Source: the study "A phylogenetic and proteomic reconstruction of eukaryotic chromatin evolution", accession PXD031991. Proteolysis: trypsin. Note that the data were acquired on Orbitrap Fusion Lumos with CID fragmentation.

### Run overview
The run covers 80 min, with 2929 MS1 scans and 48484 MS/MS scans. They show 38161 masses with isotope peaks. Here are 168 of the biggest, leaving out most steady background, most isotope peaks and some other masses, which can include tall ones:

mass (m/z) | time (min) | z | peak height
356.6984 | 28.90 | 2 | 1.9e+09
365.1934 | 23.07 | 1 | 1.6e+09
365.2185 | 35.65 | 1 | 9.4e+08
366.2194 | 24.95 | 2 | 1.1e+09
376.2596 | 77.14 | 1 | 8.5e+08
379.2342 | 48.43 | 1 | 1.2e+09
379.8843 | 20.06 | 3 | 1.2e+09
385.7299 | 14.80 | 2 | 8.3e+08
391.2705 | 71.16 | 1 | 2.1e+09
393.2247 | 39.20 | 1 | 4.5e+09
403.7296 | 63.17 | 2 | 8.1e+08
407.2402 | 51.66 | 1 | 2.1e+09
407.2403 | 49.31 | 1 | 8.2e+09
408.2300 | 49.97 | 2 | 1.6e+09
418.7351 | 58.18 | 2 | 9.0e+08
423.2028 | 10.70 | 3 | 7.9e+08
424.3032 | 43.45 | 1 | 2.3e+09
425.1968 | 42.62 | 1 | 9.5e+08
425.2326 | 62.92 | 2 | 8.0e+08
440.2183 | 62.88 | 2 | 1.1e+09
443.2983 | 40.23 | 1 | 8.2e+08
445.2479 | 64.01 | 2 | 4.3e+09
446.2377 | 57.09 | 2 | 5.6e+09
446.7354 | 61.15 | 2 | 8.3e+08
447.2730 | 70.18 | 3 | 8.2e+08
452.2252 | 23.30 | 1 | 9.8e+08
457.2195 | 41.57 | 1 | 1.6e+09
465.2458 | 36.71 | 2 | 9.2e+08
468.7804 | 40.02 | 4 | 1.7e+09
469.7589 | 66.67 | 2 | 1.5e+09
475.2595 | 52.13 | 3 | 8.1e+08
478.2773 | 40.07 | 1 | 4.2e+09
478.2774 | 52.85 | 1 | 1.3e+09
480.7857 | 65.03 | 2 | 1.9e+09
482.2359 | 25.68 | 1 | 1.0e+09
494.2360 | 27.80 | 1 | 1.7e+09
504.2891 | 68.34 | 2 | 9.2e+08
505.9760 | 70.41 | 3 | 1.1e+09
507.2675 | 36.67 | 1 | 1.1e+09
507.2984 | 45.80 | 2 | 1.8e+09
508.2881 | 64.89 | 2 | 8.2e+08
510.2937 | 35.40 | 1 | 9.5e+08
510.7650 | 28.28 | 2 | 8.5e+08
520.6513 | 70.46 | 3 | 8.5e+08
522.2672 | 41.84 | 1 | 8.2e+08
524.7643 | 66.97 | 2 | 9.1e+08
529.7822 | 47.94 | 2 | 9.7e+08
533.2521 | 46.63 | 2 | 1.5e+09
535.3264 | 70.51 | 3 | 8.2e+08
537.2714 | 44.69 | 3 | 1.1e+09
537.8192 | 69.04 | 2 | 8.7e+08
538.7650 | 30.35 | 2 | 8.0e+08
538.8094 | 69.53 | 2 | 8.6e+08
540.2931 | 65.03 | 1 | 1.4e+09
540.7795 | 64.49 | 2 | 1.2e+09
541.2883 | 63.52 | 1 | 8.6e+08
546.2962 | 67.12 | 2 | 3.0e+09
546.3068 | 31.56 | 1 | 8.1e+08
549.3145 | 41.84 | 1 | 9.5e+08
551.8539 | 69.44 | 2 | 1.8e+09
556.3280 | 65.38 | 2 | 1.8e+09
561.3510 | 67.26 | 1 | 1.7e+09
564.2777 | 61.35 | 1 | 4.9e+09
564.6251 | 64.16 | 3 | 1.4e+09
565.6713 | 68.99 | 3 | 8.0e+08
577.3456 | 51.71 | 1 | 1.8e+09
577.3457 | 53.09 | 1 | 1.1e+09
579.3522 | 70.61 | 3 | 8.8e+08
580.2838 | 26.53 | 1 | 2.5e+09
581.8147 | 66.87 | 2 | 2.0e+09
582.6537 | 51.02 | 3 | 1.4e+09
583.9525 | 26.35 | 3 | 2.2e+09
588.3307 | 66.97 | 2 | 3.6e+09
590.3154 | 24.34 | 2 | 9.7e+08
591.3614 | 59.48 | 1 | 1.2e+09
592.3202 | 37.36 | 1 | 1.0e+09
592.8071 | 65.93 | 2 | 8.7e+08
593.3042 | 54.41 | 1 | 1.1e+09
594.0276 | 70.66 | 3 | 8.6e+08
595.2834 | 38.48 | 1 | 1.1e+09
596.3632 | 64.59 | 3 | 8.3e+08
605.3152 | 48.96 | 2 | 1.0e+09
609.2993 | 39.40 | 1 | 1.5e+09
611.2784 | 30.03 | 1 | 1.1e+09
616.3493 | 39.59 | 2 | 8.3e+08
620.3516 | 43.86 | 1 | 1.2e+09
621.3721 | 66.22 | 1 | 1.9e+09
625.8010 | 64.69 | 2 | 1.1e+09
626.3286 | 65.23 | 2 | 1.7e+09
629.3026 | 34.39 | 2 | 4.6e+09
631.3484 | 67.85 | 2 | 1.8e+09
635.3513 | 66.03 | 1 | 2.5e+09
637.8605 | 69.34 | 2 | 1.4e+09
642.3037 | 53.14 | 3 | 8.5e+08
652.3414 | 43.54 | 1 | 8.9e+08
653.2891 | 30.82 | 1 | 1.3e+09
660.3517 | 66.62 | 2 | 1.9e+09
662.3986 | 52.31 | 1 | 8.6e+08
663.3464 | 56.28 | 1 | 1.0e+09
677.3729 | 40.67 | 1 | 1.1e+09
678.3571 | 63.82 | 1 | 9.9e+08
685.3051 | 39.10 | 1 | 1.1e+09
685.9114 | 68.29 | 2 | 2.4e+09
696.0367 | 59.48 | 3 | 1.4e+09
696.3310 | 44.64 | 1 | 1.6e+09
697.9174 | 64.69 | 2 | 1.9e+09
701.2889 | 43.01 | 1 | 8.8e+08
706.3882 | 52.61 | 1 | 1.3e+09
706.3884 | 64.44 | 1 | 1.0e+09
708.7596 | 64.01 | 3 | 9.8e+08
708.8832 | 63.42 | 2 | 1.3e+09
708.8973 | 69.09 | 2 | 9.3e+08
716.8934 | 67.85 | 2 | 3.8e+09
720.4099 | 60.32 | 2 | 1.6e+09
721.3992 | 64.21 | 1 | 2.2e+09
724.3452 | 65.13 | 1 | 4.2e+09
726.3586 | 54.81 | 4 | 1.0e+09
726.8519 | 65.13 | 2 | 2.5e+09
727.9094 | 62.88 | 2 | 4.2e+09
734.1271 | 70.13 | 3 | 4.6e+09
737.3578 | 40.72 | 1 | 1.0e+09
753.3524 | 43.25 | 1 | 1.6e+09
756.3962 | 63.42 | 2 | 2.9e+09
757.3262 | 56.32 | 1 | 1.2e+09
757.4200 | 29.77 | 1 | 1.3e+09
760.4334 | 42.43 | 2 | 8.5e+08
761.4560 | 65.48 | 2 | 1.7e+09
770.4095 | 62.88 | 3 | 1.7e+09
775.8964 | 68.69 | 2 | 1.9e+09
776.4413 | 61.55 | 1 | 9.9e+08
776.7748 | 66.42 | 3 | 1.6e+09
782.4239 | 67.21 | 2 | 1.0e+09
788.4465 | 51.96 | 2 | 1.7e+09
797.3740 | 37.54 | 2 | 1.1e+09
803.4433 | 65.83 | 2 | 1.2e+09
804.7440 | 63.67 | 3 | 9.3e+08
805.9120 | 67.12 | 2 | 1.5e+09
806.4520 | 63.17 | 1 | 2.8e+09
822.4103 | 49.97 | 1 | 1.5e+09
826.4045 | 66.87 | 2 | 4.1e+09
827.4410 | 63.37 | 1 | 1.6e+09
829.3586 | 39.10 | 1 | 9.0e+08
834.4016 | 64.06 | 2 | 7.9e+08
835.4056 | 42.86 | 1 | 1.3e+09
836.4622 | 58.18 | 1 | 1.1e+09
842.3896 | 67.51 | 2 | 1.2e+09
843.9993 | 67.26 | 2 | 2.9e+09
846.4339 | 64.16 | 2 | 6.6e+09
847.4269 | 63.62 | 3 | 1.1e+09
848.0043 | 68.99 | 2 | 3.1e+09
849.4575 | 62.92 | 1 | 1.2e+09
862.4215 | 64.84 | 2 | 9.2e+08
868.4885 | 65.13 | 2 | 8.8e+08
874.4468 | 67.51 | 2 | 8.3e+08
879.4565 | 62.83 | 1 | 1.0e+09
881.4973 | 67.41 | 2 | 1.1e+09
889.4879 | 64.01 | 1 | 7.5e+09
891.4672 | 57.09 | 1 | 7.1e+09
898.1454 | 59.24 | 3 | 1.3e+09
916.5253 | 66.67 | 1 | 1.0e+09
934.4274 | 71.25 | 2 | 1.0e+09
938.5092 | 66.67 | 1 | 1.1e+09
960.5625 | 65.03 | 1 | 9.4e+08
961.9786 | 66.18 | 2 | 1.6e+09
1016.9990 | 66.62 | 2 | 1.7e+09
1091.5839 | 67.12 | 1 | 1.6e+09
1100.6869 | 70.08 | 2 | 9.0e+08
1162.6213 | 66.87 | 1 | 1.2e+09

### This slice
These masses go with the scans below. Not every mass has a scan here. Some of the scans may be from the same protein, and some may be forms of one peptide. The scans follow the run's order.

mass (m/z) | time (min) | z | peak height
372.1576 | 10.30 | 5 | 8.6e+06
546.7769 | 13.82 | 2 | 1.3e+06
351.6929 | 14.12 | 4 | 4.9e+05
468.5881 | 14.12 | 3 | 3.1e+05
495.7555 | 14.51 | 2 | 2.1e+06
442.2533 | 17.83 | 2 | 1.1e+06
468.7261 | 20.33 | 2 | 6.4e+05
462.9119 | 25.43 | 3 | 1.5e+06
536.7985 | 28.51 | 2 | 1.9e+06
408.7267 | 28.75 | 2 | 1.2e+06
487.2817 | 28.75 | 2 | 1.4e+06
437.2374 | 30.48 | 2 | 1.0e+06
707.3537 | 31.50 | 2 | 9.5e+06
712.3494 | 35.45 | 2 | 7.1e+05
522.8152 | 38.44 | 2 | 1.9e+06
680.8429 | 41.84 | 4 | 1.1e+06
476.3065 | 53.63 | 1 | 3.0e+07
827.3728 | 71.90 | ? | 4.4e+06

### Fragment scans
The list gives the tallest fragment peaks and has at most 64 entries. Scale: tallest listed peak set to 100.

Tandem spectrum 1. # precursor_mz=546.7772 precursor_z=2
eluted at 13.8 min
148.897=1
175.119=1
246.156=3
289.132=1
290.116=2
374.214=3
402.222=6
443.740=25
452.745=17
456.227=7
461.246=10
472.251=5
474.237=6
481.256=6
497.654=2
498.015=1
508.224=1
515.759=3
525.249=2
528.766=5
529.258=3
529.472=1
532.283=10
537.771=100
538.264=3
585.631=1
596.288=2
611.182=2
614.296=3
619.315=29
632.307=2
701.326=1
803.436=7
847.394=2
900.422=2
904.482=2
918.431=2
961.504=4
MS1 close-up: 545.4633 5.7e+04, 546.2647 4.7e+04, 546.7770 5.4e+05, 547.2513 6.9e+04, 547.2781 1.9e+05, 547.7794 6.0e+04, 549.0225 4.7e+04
Rank 1: MGTK[+56.0262]SASQAR - 90%
From: Small ribosomal subunit protein uS4 (rps4p, A0A060HHK3, Nitrososphaera viennensis)
Assigned peaks: 175.119 (y1); 246.156 (y2); 374.214 (y3); 461.246 (y4); 532.283 (y5); 619.315 (y6); 803.436 (y7); 402.222 (y7(2+)); 904.482 (y8); 452.745 (y8(2+)); 961.504 (y9); 481.256 (y9(2+)); 290.116 (b3); 474.237 (b4); 632.307 (b6); 847.394 (b8); 918.431 (b9); 443.740 (y8-18(2+)); 472.251 (y9-18(2+)); 456.227 (b4-18); 614.296 (b6-18); 701.326 (b7-18); 900.422 (b9-18); 537.771 (p-18(2+)); 538.264 (p-17(2+))

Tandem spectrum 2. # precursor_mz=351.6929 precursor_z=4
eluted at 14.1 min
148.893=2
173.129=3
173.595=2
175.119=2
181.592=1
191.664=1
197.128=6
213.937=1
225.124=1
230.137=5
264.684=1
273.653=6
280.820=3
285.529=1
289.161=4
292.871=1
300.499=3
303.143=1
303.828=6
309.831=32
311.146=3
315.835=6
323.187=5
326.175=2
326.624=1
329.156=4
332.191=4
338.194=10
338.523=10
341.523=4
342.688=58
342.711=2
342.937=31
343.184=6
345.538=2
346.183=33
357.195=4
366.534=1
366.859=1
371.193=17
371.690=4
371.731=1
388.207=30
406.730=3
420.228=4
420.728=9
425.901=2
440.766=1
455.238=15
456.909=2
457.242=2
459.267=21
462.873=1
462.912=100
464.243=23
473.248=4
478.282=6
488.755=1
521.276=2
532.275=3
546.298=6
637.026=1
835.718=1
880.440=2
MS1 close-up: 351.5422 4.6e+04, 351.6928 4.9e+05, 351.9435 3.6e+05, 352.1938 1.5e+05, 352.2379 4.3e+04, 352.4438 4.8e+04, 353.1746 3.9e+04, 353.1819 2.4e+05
Rank 1: QIVSHGHVSIGNR - 99%
From: Small ribosomal subunit protein uS4 (rps4p, A0A060HHK3, Nitrososphaera viennensis)
Assigned peaks: 175.119 (y1); 289.161 (y2); 346.183 (y3); 173.595 (y3(2+)); 459.267 (y4); 230.137 (y4(2+)); 546.298 (y5); 273.653 (y5(2+)); 323.187 (y6(2+)); 420.228 (y8(2+)); 488.755 (y9(2+)); 326.175 (y9(3+)); 532.275 (y10(2+)); 388.207 (y11(3+)); 425.901 (y12(3+)); 473.248 (b9(2+)); 315.835 (b9(3+)); 329.156 (y3-17); 225.124 (b2-17); 371.193 (b7-18(2+)); 420.728 (b8-18(2+)); 464.243 (b9-18(2+)); 521.276 (b10-17(2+))

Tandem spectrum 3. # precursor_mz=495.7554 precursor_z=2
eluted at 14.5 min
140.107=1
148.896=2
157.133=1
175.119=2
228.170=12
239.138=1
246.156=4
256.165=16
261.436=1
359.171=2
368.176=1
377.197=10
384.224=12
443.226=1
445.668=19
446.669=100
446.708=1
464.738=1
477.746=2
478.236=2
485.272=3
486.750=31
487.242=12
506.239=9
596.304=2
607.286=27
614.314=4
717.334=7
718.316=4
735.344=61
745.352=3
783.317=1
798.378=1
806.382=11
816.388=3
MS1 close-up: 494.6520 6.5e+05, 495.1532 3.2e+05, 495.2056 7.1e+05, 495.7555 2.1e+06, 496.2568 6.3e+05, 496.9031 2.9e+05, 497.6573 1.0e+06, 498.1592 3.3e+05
Rank 1: K[+56.0262]AQTEMAR - 75%; else [+56.0262]-KAQTEMAR - 15%
Too few site-determining ions to place the modification firmly.
From: Small ribosomal subunit protein uS4 (rps4p, A0A060HHK3, Nitrososphaera viennensis)
Assigned peaks (first sequence): 175.119 (y1); 246.156 (y2); 377.197 (y3); 506.239 (y4); 607.286 (y5); 735.344 (y6); 368.176 (y6(2+)); 806.382 (y7); 256.165 (b2); 384.224 (b3); 485.272 (b4); 614.314 (b5); 745.352 (b6); 816.388 (b7); 717.334 (y6-18); 718.316 (y6-17); 359.171 (y6-18(2+)); 239.138 (b2-17); 596.304 (b5-18); 798.378 (b7-18); 157.133 (a1); 228.170 (a2); 486.750 (p-18(2+)); 487.242 (p-17(2+))

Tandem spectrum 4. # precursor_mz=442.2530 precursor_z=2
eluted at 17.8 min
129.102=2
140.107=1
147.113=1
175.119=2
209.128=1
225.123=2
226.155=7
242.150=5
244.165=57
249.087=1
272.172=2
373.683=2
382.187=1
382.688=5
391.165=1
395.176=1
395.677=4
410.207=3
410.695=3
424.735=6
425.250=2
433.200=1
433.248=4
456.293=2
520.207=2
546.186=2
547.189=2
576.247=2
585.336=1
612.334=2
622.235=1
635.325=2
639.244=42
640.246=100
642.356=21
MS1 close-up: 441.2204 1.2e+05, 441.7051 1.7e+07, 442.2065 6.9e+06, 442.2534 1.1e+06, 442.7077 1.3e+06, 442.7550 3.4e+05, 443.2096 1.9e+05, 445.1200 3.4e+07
Rank 1: GK[+56.0262]GEK[+56.0262]PR - 30%
From: Nitrogen regulatory protein P-II (NVIE_013340, A0A060HPU0, Nitrososphaera viennensis), if the peptide is right
Assigned peaks: 175.119 (y1); 272.172 (y2); 456.293 (y3); 585.336 (y4); 642.356 (y5); 242.150 (b2); 612.334 (b5); 225.123 (b2-17); 410.207 (b4-18); 433.248 (p-18(2+))

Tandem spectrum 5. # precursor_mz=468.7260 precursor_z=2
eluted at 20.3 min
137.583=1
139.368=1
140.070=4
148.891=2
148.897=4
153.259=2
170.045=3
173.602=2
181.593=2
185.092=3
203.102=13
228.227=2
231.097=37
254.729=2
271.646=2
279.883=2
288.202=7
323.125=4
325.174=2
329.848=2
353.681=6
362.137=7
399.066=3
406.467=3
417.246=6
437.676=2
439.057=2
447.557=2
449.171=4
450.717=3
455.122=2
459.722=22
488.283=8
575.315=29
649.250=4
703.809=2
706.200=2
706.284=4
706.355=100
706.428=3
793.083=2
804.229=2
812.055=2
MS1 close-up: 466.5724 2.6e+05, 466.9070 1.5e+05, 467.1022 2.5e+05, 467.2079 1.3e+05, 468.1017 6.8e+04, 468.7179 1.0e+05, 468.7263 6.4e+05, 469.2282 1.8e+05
Rank 1: TEMSAEIR - 95%
From: Archaeal thermosome (ths5, A0A060HJE7, Nitrososphaera viennensis)
Assigned peaks: 288.202 (y2); 417.246 (y3); 488.283 (y4); 575.315 (y5); 706.355 (y6); 353.681 (y6(2+)); 231.097 (b2); 362.137 (b3); 449.171 (b4); 649.250 (b6); 203.102 (a2); 459.722 (p-18(2+))

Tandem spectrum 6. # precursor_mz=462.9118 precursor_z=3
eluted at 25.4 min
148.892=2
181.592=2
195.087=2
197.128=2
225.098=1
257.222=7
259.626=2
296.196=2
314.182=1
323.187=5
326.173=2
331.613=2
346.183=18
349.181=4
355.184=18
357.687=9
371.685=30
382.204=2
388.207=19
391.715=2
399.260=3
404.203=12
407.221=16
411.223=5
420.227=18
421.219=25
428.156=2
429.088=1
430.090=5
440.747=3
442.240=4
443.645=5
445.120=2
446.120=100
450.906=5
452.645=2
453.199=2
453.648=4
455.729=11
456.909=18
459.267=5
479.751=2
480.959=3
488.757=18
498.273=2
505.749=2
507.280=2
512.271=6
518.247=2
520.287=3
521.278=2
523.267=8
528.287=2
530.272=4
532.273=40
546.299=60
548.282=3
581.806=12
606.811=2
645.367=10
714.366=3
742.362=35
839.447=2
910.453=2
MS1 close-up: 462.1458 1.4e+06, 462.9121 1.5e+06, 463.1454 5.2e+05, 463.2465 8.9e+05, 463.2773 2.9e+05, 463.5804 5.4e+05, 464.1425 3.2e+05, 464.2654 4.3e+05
Against scan 2, the neutral mass is about 17.03 Da lighter. Shared peaks include that scan's y3, y4, y5, y6(2+), y8(2+), y9(2+), y10(2+) and y11(3+).
Rank 1: [-17.0265]-QIVSHGHVSIGNR - 99%
From: Small ribosomal subunit protein uS4 (rps4p, A0A060HHK3, Nitrososphaera viennensis)
Assigned peaks: 346.183 (y3); 459.267 (y4); 546.299 (y5); 645.367 (y6); 323.187 (y6(2+)); 391.715 (y7(2+)); 839.447 (y8); 420.227 (y8(2+)); 488.757 (y9(2+)); 532.273 (y10(2+)); 355.184 (y10(3+)); 581.806 (y11(2+)); 388.207 (y11(3+)); 411.223 (b4); 548.282 (b5); 742.362 (b7); 371.685 (b7(2+)); 421.219 (b8(2+)); 521.278 (b10(2+)); 606.811 (b12(2+)); 442.240 (y4-17); 528.287 (y5-18); 314.182 (y6-18(2+)); 479.751 (y9-18(2+)); 523.267 (y10-18(2+)); 530.272 (b5-18); 910.453 (b9-18); 455.729 (b9-18(2+)); 512.271 (b10-18(2+)); 197.128 (a2); 296.196 (a3); 520.287 (a5); 714.366 (a7); 456.909 (p-18(3+)); 195.087 (internal HG); 225.098 (internal SH)

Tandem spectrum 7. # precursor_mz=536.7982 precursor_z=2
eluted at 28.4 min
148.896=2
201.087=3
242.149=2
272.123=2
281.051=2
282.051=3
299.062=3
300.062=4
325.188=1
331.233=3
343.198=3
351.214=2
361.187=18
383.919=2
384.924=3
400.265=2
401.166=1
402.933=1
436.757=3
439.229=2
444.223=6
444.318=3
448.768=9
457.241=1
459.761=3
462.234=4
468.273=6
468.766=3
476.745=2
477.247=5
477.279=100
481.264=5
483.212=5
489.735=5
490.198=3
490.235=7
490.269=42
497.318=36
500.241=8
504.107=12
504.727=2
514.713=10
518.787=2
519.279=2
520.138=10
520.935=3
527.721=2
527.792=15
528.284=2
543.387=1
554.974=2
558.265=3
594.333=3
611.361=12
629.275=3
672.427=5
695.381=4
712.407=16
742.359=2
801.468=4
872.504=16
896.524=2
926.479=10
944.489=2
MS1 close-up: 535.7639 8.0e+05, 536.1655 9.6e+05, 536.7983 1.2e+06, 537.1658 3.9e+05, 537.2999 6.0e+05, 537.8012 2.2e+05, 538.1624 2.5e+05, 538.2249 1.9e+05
Rank 1: AEAEEVLK[+56.0262]K - 85%
From: DNA-directed RNA polymerase subunit Rpo5 (rpoH, A0A060HJY2, Nitrososphaera viennensis)
Assigned peaks: 331.233 (y2); 444.318 (y3); 543.387 (y4); 672.427 (y5); 801.468 (y6); 872.504 (y7); 436.757 (y7(2+)); 201.087 (b2); 272.123 (b3); 401.166 (b4); 629.275 (b6); 742.359 (b7); 926.479 (b8); 527.792 (p-18(2+)); 528.284 (p-17(2+))

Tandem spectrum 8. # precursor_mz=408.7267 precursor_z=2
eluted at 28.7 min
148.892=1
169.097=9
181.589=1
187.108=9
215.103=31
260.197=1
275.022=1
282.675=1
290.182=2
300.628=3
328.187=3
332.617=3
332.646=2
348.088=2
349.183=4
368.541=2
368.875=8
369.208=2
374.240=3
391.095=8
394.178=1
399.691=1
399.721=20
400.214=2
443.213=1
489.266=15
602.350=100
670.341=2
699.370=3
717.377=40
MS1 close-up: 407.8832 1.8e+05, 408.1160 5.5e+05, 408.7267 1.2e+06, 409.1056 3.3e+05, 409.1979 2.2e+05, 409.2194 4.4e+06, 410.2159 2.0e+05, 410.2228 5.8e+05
Rank 1: VDLDNIK - 99%
From: Archaeal thermosome (ths5, A0A060HJE7, Nitrososphaera viennensis)
Assigned peaks: 260.197 (y2); 374.240 (y3); 489.266 (y4); 602.350 (y5); 717.377 (y6); 215.103 (b2); 328.187 (b3); 443.213 (b4); 670.341 (b6); 699.370 (y6-18); 187.108 (a2); 399.721 (p-18(2+)); 400.214 (p-17(2+))

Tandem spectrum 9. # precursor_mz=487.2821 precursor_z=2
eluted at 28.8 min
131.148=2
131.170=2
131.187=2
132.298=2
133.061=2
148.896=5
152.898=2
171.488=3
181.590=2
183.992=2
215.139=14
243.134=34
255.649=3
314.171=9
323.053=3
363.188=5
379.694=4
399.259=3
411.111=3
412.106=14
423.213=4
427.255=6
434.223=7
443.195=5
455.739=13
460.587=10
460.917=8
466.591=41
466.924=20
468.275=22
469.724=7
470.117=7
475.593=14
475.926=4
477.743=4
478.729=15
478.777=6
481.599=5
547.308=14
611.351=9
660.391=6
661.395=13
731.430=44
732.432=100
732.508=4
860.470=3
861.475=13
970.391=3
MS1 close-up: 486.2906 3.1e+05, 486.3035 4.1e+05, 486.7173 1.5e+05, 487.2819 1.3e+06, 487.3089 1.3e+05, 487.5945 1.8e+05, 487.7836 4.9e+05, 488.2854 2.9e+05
Rank 1: IEAIIASEK - 95%
From: Nitrogen regulatory protein P-II (NVIE_013340, A0A060HPU0, Nitrososphaera viennensis)
Assigned peaks: 363.188 (y3); 434.223 (y4); 547.308 (y5); 660.391 (y6); 731.430 (y7); 860.470 (y8); 243.134 (b2); 314.171 (b3); 427.255 (b4); 215.139 (a2); 399.259 (a4)

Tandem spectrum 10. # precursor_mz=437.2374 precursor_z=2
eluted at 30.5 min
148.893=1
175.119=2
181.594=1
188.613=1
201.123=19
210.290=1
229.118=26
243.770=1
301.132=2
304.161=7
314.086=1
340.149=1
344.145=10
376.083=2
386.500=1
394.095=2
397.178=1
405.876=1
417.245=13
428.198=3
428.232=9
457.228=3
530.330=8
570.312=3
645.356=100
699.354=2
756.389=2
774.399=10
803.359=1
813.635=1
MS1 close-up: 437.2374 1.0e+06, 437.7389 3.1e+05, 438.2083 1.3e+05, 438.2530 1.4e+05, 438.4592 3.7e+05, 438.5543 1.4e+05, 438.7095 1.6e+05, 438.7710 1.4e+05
Rank 1: VEDLLER - 99%
From: Small ribosomal subunit protein uS4 (rps4p, A0A060HHK3, Nitrososphaera viennensis)
Assigned peaks: 175.119 (y1); 304.161 (y2); 417.245 (y3); 530.330 (y4); 645.356 (y5); 774.399 (y6); 229.118 (b2); 344.145 (b3); 457.228 (b4); 570.312 (b5); 699.354 (b6); 756.389 (y6-18); 201.123 (a2); 428.232 (p-18(2+))

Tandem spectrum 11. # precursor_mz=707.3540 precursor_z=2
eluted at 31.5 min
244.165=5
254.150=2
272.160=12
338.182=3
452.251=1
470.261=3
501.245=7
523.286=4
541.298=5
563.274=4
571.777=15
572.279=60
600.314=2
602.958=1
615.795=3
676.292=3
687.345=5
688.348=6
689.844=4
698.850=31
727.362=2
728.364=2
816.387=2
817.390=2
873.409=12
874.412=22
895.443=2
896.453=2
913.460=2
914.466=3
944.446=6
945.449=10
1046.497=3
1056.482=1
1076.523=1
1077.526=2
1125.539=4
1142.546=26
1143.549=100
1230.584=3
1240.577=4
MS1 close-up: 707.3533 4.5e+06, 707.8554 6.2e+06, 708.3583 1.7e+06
Rank 1: K[+56.0262]SPTAGESVYYR - 75%; else [+56.0262]-KSPTAGESVYYR - 15%
Too few site-determining ions to place the modification firmly.
From: DNA-directed RNA polymerase subunit Rpo5 (rpoH, A0A060HJY2, Nitrososphaera viennensis)
Assigned peaks (first sequence): 338.182 (y2); 501.245 (y3); 600.314 (y4); 687.345 (y5); 816.387 (y6); 873.409 (y7); 944.446 (y8); 1142.546 (y10); 571.777 (y10(2+)); 272.160 (b2); 470.261 (b4); 541.298 (b5); 727.362 (b7); 913.460 (b9); 1076.523 (b10); 254.150 (b2-18); 452.251 (b4-18); 523.286 (b5-18); 895.443 (b9-18); 244.165 (a2); 914.466 (b9+i)

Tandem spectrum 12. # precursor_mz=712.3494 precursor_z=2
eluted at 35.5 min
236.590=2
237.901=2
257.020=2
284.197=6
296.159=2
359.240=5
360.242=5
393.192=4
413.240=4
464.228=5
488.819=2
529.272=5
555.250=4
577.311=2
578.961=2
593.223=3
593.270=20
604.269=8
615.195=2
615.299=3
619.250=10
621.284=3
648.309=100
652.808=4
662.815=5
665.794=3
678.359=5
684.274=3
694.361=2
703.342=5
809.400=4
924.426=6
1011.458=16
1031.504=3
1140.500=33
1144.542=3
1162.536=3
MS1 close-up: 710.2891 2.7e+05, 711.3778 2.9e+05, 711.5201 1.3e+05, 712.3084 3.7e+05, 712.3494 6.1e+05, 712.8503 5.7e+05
Rank 1: VK[+56.0262]ESDMTK[+56.0262]MSR - 90%
From: Archaeal thermosome (ths5, A0A060HJE7, Nitrososphaera viennensis)
Assigned peaks: 393.192 (y3); 577.311 (y4); 678.359 (y5); 809.400 (y6); 924.426 (y7); 1011.458 (y8); 1140.500 (y9); 662.815 (y10(2+)); 284.197 (b2); 413.240 (b3); 615.299 (b5); 1031.504 (b8); 1144.542 (b9-18); 703.342 (p-18(2+))

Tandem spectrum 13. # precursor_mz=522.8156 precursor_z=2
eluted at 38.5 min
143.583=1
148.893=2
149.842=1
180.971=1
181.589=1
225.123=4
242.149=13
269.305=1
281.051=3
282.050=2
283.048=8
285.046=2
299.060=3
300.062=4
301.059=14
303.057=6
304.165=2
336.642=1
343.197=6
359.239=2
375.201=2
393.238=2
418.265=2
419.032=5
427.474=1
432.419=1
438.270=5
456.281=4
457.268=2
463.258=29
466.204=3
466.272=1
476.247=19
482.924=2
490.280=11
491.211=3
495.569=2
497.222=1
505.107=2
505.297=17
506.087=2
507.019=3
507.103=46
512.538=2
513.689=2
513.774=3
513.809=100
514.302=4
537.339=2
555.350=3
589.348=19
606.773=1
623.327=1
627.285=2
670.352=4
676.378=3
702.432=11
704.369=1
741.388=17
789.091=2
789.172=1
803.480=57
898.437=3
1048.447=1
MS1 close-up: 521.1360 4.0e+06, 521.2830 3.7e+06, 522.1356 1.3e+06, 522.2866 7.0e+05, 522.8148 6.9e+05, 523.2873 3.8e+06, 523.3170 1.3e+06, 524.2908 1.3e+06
Rank 1: LQTIVMK[+56.0262]R - 90%
From: Small ribosomal subunit protein uS4 (rps4p, A0A060HHK3, Nitrososphaera viennensis)
Assigned peaks: 359.239 (y2); 490.280 (y3); 589.348 (y4); 702.432 (y5); 803.480 (y6); 466.272 (y7(2+)); 242.149 (b2); 343.197 (b3); 456.281 (b4); 555.350 (b5); 393.238 (y6-18(2+)); 457.268 (y7-18(2+)); 225.123 (b2-17); 438.270 (b4-18); 537.339 (b5-18); 513.809 (p-18(2+)); 514.302 (p-17(2+))

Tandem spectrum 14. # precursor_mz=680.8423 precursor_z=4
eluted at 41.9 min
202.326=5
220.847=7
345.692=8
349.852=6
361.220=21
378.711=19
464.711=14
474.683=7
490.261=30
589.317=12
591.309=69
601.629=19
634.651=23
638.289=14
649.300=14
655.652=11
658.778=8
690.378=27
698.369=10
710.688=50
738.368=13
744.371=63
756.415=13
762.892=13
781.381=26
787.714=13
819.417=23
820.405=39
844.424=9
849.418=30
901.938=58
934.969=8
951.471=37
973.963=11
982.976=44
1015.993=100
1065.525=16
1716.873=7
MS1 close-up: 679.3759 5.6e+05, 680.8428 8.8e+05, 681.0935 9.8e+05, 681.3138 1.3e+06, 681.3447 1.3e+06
Rank 1: RGFGGPK[+56.0262]PVEEGKEYDVEVTEVSR - 75%
From: Deoxyribonuclease/rho motif-related TRAM domain containing protein (NVIE_009570, A0A060HET4, Nitrososphaera viennensis), if the peptide is right
Assigned peaks: 361.220 (y3); 490.261 (y4); 591.309 (y5); 690.378 (y6); 345.692 (y6(2+)); 819.417 (y7); 982.976 (y17(2+)); 655.652 (y17(3+)); 756.415 (b7); 378.711 (b7(2+)); 698.369 (b13(2+)); 762.892 (b14(2+)); 844.424 (b15(2+)); 901.938 (b16(2+)); 601.629 (b16(3+)); 951.471 (b17(2+)); 634.651 (b17(3+)); 1015.993 (b18(2+)); 1065.525 (b19(2+)); 710.688 (b19(3+)); 744.371 (b20(3+)); 849.418 (b23(3+)); 973.963 (y17-18(2+))

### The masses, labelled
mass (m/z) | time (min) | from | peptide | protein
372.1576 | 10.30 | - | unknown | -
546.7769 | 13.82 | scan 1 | MGTK[+56.0262]SASQAR | rps4p
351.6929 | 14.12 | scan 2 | QIVSHGHVSIGNR | rps4p
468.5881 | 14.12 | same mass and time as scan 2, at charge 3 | QIVSHGHVSIGNR | rps4p
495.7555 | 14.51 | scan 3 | K[+56.0262]AQTEMAR (site uncertain) | rps4p
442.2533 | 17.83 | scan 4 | GK[+56.0262]GEK[+56.0262]PR (only a guess) | Nitrogen regulatory protein P-II (A0A060HPU0), if the peptide is right
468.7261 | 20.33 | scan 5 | TEMSAEIR | ths5
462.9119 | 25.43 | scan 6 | [-17.0265]-QIVSHGHVSIGNR | rps4p
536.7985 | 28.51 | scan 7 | AEAEEVLK[+56.0262]K | rpoH
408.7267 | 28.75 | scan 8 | VDLDNIK | ths5
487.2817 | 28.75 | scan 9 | IEAIIASEK | Nitrogen regulatory protein P-II (A0A060HPU0)
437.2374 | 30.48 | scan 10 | VEDLLER | rps4p
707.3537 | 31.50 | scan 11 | K[+56.0262]SPTAGESVYYR (site uncertain) | rpoH
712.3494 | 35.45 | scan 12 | VK[+56.0262]ESDMTK[+56.0262]MSR | ths5
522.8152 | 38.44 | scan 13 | LQTIVMK[+56.0262]R | rps4p
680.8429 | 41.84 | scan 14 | RGFGGPK[+56.0262]PVEEGKEYDVEVTEVSR (uncertain) | Deoxyribonuclease/rho motif-related TRAM domain containing protein (A0A060HET4), if the peptide is right
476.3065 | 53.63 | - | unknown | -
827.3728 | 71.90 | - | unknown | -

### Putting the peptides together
- Scans 1, 2, 3, 6, 10 and 13: 5 peptides of Small ribosomal subunit protein uS4 (rps4p, A0A060HHK3, Nitrososphaera viennensis). These scans cover residues 43-50, 97-103 and 105-135 of its 175 residues.
- Scans 5, 8 and 12: 3 peptides of Archaeal thermosome (ths5, A0A060HJE7, Nitrososphaera viennensis). These scans cover residues 200-206, 256-263 and 321-331 of its 557 residues.
- Scans 7 and 11: 2 peptides of DNA-directed RNA polymerase subunit Rpo5 (rpoH, A0A060HJY2, Nitrososphaera viennensis). These scans cover residues 24-32 and 66-77 of its 82 residues.